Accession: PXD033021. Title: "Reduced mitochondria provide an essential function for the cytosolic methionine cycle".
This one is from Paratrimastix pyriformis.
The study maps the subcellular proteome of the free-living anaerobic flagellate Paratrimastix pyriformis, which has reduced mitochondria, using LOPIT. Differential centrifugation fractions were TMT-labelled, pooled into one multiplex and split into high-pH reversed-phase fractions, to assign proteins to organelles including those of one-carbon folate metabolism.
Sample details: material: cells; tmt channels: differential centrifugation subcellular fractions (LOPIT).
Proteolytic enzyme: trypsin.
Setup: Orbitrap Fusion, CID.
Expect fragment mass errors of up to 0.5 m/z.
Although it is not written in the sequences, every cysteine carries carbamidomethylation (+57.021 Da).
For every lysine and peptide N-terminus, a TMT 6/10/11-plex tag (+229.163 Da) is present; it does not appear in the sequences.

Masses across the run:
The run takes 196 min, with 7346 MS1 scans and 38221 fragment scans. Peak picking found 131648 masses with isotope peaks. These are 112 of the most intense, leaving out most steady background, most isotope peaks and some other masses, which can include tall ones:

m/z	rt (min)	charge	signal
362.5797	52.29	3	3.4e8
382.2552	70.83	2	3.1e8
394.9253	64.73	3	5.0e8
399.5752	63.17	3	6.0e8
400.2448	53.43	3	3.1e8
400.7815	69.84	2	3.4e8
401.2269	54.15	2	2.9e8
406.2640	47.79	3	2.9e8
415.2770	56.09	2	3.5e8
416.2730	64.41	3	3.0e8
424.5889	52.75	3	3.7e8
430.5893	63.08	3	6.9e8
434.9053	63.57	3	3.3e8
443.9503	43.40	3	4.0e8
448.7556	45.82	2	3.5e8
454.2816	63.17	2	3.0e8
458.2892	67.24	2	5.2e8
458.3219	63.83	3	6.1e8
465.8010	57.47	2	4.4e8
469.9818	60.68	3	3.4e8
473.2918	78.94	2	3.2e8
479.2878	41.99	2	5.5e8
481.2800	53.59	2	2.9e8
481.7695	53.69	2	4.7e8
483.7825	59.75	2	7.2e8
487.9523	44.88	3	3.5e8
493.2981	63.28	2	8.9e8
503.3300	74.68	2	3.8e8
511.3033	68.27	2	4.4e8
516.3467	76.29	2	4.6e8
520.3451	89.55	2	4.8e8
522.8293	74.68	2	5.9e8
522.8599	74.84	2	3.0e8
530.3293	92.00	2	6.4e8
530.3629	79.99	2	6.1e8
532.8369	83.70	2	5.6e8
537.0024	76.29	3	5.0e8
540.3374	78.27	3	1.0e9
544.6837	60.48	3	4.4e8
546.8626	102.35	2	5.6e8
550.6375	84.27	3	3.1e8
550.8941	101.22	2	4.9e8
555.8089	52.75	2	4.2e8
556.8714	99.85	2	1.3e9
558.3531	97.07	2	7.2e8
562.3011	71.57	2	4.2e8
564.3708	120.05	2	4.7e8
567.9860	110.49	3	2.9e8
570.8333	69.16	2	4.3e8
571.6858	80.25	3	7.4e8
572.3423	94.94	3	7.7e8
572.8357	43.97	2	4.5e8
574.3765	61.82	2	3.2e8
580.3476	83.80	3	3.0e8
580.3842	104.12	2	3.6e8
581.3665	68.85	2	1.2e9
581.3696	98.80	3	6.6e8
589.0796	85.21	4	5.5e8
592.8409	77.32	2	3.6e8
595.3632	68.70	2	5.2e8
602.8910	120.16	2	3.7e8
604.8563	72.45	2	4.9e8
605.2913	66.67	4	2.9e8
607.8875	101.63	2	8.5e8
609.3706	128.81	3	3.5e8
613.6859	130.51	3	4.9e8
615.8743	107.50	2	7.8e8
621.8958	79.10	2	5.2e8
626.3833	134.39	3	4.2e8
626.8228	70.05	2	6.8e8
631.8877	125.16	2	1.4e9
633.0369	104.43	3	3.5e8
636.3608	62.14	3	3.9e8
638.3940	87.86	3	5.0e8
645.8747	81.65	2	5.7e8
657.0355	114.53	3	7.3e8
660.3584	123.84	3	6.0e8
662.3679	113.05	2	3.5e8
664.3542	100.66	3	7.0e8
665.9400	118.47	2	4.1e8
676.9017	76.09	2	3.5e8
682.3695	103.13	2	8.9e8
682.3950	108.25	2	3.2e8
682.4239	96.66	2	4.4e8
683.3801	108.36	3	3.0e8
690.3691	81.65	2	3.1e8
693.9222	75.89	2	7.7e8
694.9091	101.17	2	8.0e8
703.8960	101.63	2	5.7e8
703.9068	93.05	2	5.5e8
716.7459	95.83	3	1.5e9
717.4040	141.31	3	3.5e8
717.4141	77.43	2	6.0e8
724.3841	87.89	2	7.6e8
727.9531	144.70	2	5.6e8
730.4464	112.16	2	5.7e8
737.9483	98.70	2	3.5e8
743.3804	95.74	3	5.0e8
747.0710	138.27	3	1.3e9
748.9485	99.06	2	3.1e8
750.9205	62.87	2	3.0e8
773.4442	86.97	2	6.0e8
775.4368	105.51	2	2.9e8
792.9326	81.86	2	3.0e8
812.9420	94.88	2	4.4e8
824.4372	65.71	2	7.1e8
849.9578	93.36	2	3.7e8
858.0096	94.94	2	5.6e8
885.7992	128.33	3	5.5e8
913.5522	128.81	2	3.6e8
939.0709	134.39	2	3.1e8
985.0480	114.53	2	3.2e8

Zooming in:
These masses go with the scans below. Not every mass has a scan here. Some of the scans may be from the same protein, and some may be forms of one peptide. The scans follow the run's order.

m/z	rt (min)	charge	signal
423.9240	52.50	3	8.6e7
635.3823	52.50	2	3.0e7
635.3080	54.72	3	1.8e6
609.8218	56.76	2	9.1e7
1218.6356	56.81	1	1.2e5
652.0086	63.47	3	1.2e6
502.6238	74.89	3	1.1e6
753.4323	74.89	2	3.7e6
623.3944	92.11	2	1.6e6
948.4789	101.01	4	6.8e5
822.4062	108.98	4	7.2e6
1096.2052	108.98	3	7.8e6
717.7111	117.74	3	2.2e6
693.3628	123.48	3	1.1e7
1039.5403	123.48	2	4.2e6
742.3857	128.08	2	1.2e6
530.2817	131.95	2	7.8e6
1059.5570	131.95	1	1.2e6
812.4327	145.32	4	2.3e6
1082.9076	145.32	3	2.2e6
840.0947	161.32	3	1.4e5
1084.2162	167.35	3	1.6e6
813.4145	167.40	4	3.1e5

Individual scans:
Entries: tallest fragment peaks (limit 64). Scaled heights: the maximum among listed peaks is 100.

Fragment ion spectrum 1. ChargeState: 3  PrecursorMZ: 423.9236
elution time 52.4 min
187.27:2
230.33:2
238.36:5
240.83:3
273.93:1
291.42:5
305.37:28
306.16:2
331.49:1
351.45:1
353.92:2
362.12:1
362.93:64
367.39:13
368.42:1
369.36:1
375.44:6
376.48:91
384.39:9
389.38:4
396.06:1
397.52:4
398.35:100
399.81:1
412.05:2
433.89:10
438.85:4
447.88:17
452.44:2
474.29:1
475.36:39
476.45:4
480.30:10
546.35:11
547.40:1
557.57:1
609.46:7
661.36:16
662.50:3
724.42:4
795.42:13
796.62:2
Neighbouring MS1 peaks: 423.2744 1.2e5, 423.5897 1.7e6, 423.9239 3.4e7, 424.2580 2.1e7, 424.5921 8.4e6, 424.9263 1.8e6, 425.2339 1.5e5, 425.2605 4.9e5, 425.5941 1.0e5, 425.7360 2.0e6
What each peak is: 238.36: y2^2, 240.83: b2^2, 305.37: b3^2, 353.92: b4-18^2, 362.93: b4^2, 367.39: b1, 368.42: b1 iso1, 376.48: y1, 389.38: b5-18^2, 398.35: b5^2, 438.85: b6-18^2, 447.88: b6^2, 475.36: y2, 476.45: y2 iso1, 480.30: b2, 546.35: y3, 547.40: y3 iso1, 609.46: b3, 661.36: y4, 662.50: y4 iso1, 724.42: b4, 795.42: b5
Peptide call: HIEDAVK
Conf.: very high, 99%

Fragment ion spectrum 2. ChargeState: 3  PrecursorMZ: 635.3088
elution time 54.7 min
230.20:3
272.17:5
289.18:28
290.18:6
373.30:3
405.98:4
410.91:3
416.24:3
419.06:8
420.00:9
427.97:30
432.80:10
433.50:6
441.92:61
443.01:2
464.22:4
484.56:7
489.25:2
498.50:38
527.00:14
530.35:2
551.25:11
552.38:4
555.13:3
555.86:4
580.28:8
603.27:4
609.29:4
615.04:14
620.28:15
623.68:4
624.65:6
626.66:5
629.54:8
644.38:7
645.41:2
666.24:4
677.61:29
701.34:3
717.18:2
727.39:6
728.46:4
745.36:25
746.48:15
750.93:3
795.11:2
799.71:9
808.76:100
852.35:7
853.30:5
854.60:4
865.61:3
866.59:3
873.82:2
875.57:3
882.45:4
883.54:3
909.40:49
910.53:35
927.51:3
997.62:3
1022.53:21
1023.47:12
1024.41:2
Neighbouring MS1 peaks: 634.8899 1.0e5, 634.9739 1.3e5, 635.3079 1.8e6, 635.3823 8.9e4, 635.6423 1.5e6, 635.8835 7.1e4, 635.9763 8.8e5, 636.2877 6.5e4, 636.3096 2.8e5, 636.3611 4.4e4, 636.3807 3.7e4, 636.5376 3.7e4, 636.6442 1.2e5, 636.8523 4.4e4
What each peak is: 272.17: y2-17, 289.18: y2, 432.80: b7-18^2, 441.92: b7^2, 498.50: b8^2, 527.00: b9^2, 530.35: b4, 551.25: y4, 552.38: y4 iso1, 580.28: y10^2, 620.28: b11^2, 629.54: precursor-18^3, 644.38: b5, 645.41: b5 iso1, 666.24: y5, 677.61: b12^2, 727.39: b6-18, 745.36: b6, 746.48: b6 iso1, 750.93: b13^2, 799.71: b14-18^2 or b14-17^2, 808.76: b14^2, 852.35: y7, 882.45: b7, 883.54: b7 iso1, 909.40: y8, 910.53: y8 iso1, 1022.53: y9, 1023.47: y9 iso1
Peptide call: ATAGNTHLGGEDFDNR
Conf.: very high, 99%

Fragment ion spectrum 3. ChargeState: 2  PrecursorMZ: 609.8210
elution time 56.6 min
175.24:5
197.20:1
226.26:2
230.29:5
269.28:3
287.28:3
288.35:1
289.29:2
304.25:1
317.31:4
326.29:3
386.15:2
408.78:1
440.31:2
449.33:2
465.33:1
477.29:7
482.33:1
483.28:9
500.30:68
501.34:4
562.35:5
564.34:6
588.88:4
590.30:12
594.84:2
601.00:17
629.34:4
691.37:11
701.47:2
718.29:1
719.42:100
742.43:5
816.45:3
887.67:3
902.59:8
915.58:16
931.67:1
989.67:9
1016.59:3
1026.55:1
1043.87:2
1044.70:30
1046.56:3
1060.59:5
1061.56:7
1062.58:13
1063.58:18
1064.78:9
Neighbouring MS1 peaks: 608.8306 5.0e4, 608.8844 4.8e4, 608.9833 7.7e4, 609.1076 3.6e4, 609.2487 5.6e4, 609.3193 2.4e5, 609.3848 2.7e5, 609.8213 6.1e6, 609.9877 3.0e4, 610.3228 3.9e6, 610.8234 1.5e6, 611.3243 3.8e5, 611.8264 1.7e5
What each peak is: 175.24: y1, 287.28: y2-17, 289.29: a1, 304.25: y2, 317.31: b1, 449.33: a2, 477.29: b2, 482.33: y4-18, 483.28: y4-17, 500.30: y4, 501.34: y4 iso1, 562.35: a3, 590.30: b3, 601.00: precursor-18^2, 629.34: y5, 691.37: a4, 719.42: b4, 742.43: y6, 816.45: b5, 902.59: y7, 915.58: b6, 1016.59: a7, 1026.55: b7-18, 1044.70: b7
Peptide call: SCLEPVER
Conf.: very high, 99%

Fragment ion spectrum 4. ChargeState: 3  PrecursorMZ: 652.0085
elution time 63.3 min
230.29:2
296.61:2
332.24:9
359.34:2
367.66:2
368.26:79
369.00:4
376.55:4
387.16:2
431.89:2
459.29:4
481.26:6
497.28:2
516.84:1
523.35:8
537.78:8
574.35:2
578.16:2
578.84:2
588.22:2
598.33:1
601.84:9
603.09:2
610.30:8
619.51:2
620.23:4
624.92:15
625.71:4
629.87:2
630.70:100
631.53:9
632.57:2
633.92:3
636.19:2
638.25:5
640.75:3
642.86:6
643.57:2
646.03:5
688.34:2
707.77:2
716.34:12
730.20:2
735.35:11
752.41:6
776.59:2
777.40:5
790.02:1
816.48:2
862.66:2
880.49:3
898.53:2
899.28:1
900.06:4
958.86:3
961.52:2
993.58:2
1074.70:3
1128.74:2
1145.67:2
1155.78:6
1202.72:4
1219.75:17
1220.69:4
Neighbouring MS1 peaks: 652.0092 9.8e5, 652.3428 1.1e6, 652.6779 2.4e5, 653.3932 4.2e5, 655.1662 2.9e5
What each peak is: 368.26: b4^2, 481.26: b6^2, 523.35: y2, 537.78: b7^2, 610.30: y8^2, 638.25: y3, 716.34: b10^2, 735.35: b4 or y4-17, 752.41: y4, 880.49: y5, 961.52: b6, 993.58: y6, 1074.70: b7, 1202.72: b8, 1219.75: y8, 1220.69: y8 iso1
Peptide call: RFSDPEIQNDM[+15.9949]K
Conf.: very high, 99%

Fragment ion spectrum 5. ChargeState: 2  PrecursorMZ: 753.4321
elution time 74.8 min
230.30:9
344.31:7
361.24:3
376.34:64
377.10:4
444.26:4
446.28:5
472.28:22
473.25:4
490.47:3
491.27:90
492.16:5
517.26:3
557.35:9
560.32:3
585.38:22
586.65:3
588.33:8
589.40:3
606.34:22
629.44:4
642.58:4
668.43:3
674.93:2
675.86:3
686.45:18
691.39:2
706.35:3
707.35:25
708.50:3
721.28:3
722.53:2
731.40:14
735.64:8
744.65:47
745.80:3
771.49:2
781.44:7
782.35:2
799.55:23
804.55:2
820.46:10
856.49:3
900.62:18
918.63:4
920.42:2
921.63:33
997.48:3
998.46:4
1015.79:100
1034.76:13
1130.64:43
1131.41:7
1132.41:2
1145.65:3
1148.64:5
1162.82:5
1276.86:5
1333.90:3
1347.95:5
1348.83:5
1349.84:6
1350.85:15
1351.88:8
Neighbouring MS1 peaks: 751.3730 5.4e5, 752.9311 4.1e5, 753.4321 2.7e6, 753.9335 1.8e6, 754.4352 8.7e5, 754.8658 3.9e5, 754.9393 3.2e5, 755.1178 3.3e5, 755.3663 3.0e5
What each peak is: 344.31: b1, 376.34: y1, 444.26: a2, 472.28: b2, 491.27: y2, 492.16: y2 iso1, 557.35: a3, 585.38: b3, 588.33: y3-18, 606.34: y3, 668.43: b4-18, 686.45: b4, 707.35: y4, 708.50: y4 iso1, 744.65: precursor-18^2, 771.49: a5, 781.44: b5-18, 782.35: b5-18 iso1, 799.55: b5, 820.46: y5, 900.62: b6, 921.63: y6, 1015.79: b7, 1034.76: y7, 1130.64: b8, 1145.65: y8-17, 1162.82: y8
Peptide call: NQITITN[+0.9840]DK
Conf.: very high, 99%

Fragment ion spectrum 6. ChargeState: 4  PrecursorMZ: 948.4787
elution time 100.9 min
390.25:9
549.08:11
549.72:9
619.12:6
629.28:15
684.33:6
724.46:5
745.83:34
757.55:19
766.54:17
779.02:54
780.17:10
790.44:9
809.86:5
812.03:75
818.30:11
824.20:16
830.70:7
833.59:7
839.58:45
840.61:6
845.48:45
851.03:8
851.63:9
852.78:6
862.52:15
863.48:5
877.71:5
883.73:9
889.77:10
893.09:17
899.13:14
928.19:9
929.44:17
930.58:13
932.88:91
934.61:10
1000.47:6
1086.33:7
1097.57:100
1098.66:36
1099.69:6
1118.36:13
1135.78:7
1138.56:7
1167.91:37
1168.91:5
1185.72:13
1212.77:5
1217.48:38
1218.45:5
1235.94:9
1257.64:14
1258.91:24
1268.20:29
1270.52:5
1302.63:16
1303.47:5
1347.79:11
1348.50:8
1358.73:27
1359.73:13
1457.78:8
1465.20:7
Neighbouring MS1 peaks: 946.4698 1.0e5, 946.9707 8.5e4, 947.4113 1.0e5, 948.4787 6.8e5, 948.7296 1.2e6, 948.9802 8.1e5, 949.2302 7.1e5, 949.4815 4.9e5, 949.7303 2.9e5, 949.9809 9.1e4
What each peak is: 390.25: y3, 629.28: y10^2, 684.33: b14^3, 745.83: b16^3, 766.54: y6, 779.02: b17^3 or y13^2, 812.03: b18^3, 845.48: b3-18 or b19^3, 899.13: b20^3, 929.44: y7, 930.58: y7 iso1, 1000.47: y8, 1097.57: y9, 1098.66: y9 iso1, 1118.36: b16^2, 1167.91: b17^2, 1217.48: b18^2, 1235.94: b7, 1257.64: y10, 1258.91: b19-18^2, 1347.79: b20^2, 1358.73: y11, 1359.73: y11 iso1, 1457.78: y12
Peptide call: M[+15.9949]KETAEAYLGRPVENAVVTCPAYFNDSQR
Conf.: very high, 99%

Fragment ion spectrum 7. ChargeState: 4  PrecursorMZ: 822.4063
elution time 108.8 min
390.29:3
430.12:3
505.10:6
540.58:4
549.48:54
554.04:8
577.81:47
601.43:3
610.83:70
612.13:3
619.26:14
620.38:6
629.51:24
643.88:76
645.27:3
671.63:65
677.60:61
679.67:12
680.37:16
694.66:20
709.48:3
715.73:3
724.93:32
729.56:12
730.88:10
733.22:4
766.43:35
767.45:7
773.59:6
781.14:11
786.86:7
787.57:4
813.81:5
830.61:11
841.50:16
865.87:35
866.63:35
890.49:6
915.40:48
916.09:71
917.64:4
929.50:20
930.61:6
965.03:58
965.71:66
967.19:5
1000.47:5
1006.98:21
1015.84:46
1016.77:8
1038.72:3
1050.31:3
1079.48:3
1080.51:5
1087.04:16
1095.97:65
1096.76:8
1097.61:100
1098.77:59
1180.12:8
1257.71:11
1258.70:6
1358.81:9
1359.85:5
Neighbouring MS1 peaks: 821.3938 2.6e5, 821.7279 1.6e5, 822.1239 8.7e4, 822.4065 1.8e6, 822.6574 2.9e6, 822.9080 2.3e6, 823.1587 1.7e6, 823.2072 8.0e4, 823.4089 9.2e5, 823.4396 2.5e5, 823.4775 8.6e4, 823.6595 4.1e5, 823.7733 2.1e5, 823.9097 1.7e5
Relative to scan 6, the neutral mass is about 504.29 Da lighter. The peaks in common include that scan's y3, y6, y7, y8, y9, y10, y10^2 and y11. Shifted by that mass, divided by the ion's charge: scan 6's b16^2 to 865.87 (b14^2 here), b17^2 to 915.40 (b15^2 here), b18^2 to 965.03 (b16^2 here), b20^2 to 1095.97 (b18^2 here).
What each peak is: 390.29: y3, 549.48: y9^2, 601.43: y5-18, 610.83: b9^2, 619.26: y5, 620.38: y5 iso1, 629.51: y10^2, 729.56: y12^2, 766.43: y6, 767.45: y6 iso1, 773.59: b12^2, 830.61: b13^2, 865.87: b14^2, 915.40: b15^2, 929.50: y7, 930.61: y7 iso1, 965.03: b16^2, 1000.47: y8, 1006.98: b17-18^2 or b17-17^2, 1015.84: b17^2, 1079.48: y9-18, 1080.51: y9-17, 1087.04: b18-18^2 or b18-17^2, 1095.97: b18^2, 1097.61: y9, 1098.77: y9 iso1, 1257.71: y10, 1258.70: y10 iso1, 1358.81: y11, 1359.85: y11 iso1
Peptide call: ETAEAYLGRPVENAVVTCPAYFNDSQR
Conf.: very high, 99%

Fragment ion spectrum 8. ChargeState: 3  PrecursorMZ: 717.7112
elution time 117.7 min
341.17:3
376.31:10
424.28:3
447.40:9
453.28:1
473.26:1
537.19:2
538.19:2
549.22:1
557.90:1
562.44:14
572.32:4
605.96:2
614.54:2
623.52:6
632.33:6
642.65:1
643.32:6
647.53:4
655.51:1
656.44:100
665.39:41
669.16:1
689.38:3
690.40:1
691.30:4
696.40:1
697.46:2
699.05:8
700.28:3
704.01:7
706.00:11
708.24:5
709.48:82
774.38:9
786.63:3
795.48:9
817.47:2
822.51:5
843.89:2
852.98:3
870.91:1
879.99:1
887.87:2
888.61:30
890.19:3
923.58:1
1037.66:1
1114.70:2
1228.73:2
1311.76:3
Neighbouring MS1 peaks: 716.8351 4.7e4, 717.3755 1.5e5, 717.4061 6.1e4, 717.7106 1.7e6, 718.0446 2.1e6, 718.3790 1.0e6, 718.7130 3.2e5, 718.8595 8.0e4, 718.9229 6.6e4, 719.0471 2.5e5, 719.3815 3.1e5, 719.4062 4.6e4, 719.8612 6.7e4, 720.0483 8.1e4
What each peak is: 376.31: y1, 447.40: y2, 562.44: y3, 572.32: b3, 623.52: y9-18^2, 632.33: y9^2, 643.32: b4, 656.44: b10-18^2, 665.39: b10^2, 689.38: y10^2, 691.30: y4-18, 709.48: y4, 774.38: b5, 786.63: b12-18^2, 795.48: b12^2, 822.51: y5, 852.98: b13^2, 888.61: b14^2 or b6, 1037.66: y7, 1114.70: b8, 1228.73: b9, 1311.76: b10-18
Peptide call: N[+0.9840]QVAMNPENTIFDAK
Conf.: low, 55%
Alternative assignments: NQ[+0.9840]VAMNPENTIFDAK, low, 40%

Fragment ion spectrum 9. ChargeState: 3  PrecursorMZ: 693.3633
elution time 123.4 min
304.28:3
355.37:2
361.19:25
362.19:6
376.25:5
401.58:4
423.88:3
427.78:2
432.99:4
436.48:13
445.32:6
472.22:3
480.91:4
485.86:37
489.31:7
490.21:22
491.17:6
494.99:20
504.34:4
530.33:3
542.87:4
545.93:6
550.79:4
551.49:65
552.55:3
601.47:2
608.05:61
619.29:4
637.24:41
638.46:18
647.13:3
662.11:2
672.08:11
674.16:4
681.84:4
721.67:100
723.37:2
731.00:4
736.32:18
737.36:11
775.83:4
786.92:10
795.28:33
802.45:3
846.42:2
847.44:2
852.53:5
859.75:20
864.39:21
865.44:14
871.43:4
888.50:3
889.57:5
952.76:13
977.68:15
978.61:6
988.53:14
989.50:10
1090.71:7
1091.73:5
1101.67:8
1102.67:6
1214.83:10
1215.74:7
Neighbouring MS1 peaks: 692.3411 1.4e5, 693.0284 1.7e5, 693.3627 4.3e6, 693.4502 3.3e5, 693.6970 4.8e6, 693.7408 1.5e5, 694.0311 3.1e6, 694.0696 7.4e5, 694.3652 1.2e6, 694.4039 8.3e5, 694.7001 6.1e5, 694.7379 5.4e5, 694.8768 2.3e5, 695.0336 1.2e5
What each peak is: 304.28: y2, 361.19: y3, 362.19: y3 iso1, 472.22: y4-18, 489.31: y8^2, 490.21: y4, 491.17: y4 iso1, 494.99: b7^2, 545.93: y9^2, 551.49: b8^2, 608.05: b9^2, 619.29: y5-18, 637.24: y5, 672.08: b10^2, 721.67: b11^2, 736.32: y6, 737.36: y6 iso1, 795.28: b12^2, 802.45: b5, 846.42: y7-18, 847.44: y7-17, 859.75: b13^2, 864.39: y7, 865.44: y7 iso1, 871.43: b6-18, 889.57: b6, 952.76: b15^2, 977.68: y8, 978.61: y8 iso1, 988.53: b7, 989.50: b7 iso1, 1090.71: y9, 1091.73: y9 iso1, 1101.67: b8, 1102.67: b8 iso1, 1214.83: b9, 1215.74: b9 iso1
Peptide call: SDNQQSVLIQVFEGER
Conf.: very high, 99%

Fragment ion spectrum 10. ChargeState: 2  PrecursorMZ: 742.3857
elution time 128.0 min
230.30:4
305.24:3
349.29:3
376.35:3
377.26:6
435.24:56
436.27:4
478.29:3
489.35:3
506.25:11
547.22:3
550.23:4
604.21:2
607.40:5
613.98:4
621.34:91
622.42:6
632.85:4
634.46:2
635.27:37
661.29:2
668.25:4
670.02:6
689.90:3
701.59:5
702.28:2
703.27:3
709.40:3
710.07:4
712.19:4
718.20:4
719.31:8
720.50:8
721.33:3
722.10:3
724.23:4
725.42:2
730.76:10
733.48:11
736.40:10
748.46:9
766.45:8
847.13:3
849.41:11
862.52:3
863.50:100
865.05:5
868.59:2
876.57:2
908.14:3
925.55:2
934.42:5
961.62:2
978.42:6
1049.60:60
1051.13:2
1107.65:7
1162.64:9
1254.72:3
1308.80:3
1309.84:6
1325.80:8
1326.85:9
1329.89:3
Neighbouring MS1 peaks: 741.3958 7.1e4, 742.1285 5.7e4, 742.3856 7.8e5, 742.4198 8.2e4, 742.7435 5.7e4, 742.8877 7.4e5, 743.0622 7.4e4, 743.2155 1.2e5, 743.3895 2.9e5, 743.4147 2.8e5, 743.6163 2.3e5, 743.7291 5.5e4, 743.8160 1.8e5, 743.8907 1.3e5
What each peak is: 305.24: y2-17, 349.29: a1, 377.26: b1, 435.24: y3, 436.27: y3 iso1, 478.29: a2, 506.25: b2, 550.23: y4, 607.40: a3, 621.34: y5, 622.42: y5 iso1, 635.27: b3, 719.31: y6-17, 720.50: a4, 733.48: precursor-18^2, 736.40: y6, 748.46: b4, 849.41: y7, 863.50: b5, 934.42: b6, 978.42: y8, 1049.60: b7, 1107.65: y9, 1162.64: b8, 1309.84: b9
Peptide call: FEEIN[+0.9840]ADLFR
Conf.: low, 50%
Alternative assignments: FEELN[+0.9840]ADLFR, low, 50%

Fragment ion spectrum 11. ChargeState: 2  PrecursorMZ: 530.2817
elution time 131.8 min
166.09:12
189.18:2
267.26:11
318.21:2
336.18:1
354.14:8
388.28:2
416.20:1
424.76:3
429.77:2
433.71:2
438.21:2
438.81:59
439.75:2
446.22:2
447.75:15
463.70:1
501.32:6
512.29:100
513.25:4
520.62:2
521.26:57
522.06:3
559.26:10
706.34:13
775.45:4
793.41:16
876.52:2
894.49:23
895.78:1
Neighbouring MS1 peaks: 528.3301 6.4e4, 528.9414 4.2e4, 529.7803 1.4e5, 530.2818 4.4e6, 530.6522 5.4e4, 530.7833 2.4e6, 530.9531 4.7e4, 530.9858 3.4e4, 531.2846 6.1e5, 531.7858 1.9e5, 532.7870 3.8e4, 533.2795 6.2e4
What each peak is: 166.09: y1, 267.26: y2, 336.18: y3-18, 354.14: y3, 446.22: b2, 501.32: y4, 521.26: precursor-18^2, 559.26: b3, 706.34: b4, 775.45: b5-18, 793.41: b5, 876.52: b6-18, 894.49: b6
Peptide call: SEIFSTF
Conf.: very high, 99%

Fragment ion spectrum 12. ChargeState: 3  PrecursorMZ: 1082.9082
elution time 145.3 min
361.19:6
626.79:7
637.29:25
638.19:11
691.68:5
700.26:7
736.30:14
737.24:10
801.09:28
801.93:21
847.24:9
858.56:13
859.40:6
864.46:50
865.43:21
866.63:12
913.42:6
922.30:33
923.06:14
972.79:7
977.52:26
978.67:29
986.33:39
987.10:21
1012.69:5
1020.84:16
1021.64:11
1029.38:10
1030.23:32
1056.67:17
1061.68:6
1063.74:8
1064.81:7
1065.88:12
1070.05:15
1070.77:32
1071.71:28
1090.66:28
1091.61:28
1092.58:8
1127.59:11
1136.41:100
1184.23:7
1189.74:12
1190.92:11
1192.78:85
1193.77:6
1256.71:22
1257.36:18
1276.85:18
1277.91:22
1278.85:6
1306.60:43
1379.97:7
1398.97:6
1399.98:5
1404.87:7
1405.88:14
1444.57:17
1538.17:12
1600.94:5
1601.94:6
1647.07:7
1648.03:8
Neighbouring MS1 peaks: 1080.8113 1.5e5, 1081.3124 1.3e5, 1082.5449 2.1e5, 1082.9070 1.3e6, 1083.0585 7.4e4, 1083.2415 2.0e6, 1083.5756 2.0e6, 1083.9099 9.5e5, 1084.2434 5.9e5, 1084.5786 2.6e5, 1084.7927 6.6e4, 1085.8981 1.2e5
Relative to scan 9, the neutral mass is about 1168.63 Da heavier. Shared peaks include that scan's y3, y5, y6, y7, y8 and y9.
What each peak is: 361.19: y3, 637.29: y5, 638.19: y5 iso1, 736.30: y6, 801.09: b10^2, 864.46: y7, 865.43: y7 iso1, 922.30: b12^2, 977.52: y8, 986.33: b13^2, 1029.38: b14^2, 1063.74: b5, 1064.81: b5 iso1, 1070.05: b15-18^2, 1090.66: y9, 1189.74: y10, 1190.92: y10 iso1, 1276.85: y11, 1398.97: b8, 1399.98: b8 iso1, 1404.87: y12, 1600.94: b10, 1601.94: b10 iso1, 1647.07: y14, 1648.03: y14 iso1
Peptide call: KSEIFSTFSDNQQSVLIQVFEGER
Conf.: very high, 99%

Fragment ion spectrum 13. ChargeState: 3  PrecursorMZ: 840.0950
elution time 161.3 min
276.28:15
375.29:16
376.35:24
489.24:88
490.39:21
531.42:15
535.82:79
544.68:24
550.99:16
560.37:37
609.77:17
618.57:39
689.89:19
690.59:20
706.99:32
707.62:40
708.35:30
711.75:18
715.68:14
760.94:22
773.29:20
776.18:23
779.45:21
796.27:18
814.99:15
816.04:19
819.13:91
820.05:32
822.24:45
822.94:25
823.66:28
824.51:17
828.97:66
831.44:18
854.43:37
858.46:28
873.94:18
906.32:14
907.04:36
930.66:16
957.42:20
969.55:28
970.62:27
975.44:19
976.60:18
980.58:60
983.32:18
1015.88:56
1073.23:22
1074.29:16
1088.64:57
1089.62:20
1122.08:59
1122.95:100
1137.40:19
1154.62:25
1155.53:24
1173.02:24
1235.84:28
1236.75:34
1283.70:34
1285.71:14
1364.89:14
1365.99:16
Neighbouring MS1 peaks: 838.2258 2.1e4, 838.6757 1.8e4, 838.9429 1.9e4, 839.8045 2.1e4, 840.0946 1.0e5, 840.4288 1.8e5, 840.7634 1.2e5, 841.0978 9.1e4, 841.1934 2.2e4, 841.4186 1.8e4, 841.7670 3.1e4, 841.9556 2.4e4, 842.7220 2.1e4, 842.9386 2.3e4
What each peak is: 276.28: y2, 375.29: y3, 489.24: y4, 490.39: y4 iso1, 531.42: b3, 560.37: y5, 707.62: y6, 711.75: b11^2, 816.04: y14^2, 854.43: y7, 969.55: y8, 975.44: b7, 1015.88: b16^2, 1088.64: b8, 1089.62: b8 iso1, 1122.08: b18^2, 1154.62: y10, 1173.02: b19^2, 1235.84: b9, 1283.70: y11, 1364.89: b10
Peptide call: TTVEIDSLFEGQDFFANVTR
Conf.: very high, 99%

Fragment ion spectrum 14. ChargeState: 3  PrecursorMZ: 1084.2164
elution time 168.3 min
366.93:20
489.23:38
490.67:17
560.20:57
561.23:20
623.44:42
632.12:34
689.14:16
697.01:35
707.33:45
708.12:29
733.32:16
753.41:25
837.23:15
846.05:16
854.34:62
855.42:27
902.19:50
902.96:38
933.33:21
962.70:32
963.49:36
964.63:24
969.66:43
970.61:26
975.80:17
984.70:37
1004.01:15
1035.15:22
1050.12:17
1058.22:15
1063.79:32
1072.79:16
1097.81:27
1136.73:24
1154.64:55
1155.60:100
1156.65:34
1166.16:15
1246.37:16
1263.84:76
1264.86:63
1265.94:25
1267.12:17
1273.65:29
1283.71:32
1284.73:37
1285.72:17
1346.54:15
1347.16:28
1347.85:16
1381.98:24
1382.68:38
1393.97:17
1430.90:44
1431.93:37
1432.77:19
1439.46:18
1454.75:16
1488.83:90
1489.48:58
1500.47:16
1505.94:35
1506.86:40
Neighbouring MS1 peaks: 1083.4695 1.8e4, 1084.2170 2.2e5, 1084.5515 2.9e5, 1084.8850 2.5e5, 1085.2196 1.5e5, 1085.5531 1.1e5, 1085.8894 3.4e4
Relative to scan 13, the neutral mass is about 732.36 Da heavier. Shared peaks include scan 13's y4, y5, y6, y7, y8, y10 and y11. Moved by the same mass, divided by the ion's charge: scan 13's b16^2 to 1381.98 (b23^2 here).
What each peak is: 489.23: y4, 560.20: y5, 561.23: y5 iso1, 707.33: y6, 733.32: b5, 854.34: y7, 855.42: y7 iso1, 902.19: b15-18^2, 962.70: b7, 969.66: y8, 970.61: y8 iso1, 975.80: b16-18^2, 984.70: b16^2, 1035.15: y18-18^2, 1063.79: b8, 1154.64: y10, 1263.84: b10 or b21-18^2, 1283.71: y11, 1346.54: b22^2, 1381.98: b23^2, 1430.90: y12, 1431.93: y12 iso1, 1505.94: b12, 1506.86: b12 iso1
Peptide call: TLSTTTQTTVEIDSLFEGQDFFANVTR
Conf.: very high, 99%

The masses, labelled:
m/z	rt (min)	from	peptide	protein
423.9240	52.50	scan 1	HIEDAVK	Heat shock cognate 70 kDa protein (A0ABQ8ULX2)
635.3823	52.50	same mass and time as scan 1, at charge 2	HIEDAVK	Heat shock cognate 70 kDa protein (A0ABQ8ULX2)
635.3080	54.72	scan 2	ATAGNTHLGGEDFDNR	Heat shock cognate 70 kDa protein (A0ABQ8ULX2)
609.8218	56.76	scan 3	SCLEPVER	Heat shock cognate 70 kDa protein (A0ABQ8ULX2)
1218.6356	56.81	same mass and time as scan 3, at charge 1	SCLEPVER	Heat shock cognate 70 kDa protein (A0ABQ8ULX2)
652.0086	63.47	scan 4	RFSDPEIQNDM[+15.9949]K	Heat shock cognate 70 kDa protein (A0ABQ8ULX2)
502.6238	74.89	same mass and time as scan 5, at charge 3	NQITITN[+0.9840]DK	Heat shock cognate 70 kDa protein (A0ABQ8ULX2)
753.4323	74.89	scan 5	NQITITN[+0.9840]DK	Heat shock cognate 70 kDa protein (A0ABQ8ULX2)
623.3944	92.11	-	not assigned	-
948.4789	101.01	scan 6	M[+15.9949]KETAEAYLGRPVENAVVTCPAYFNDSQR	Heat shock cognate 70 kDa protein (A0ABQ8ULX2)
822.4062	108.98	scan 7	ETAEAYLGRPVENAVVTCPAYFNDSQR	Heat shock cognate 70 kDa protein (A0ABQ8ULX2)
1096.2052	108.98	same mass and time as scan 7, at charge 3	ETAEAYLGRPVENAVVTCPAYFNDSQR	Heat shock cognate 70 kDa protein (A0ABQ8ULX2)
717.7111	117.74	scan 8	N[+0.9840]QVAMNPENTIFDAK (site uncertain)	Heat shock cognate 70 kDa protein (A0ABQ8ULX2)
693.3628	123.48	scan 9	SDNQQSVLIQVFEGER	Heat shock cognate 70 kDa protein (A0ABQ8ULX2)
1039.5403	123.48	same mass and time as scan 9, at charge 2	SDNQQSVLIQVFEGER	Heat shock cognate 70 kDa protein (A0ABQ8ULX2)
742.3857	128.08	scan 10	FEEIN[+0.9840]ADLFR (I or L uncertain)	Heat shock cognate 70 kDa protein (A0ABQ8ULX2)
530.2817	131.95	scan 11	SEIFSTF	Heat shock cognate 70 kDa protein (A0ABQ8ULX2)
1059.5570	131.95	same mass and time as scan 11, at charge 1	SEIFSTF	Heat shock cognate 70 kDa protein (A0ABQ8ULX2)
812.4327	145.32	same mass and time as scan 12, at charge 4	KSEIFSTFSDNQQSVLIQVFEGER	Heat shock cognate 70 kDa protein (A0ABQ8ULX2)
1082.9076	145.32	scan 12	KSEIFSTFSDNQQSVLIQVFEGER	Heat shock cognate 70 kDa protein (A0ABQ8ULX2)
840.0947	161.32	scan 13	TTVEIDSLFEGQDFFANVTR	Heat shock cognate 70 kDa protein (A0ABQ8ULX2)
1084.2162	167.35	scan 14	TLSTTTQTTVEIDSLFEGQDFFANVTR	Heat shock cognate 70 kDa protein (A0ABQ8ULX2)
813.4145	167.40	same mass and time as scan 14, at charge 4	TLSTTTQTTVEIDSLFEGQDFFANVTR	Heat shock cognate 70 kDa protein (A0ABQ8ULX2)

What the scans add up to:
- Scans 1, 2, 3, 4, 5, 6, 7, 8, 9, 10, 11, 12, 13 and 14: 14 peptides of Heat shock cognate 70 kDa protein (PAPYR_3570, A0ABQ8ULX2). These scans cover residues 60-74, 80-91, 131-159, 225-240, 277-303, 306-323, 428-451, 503-511 and 573-579 of its 674 residues.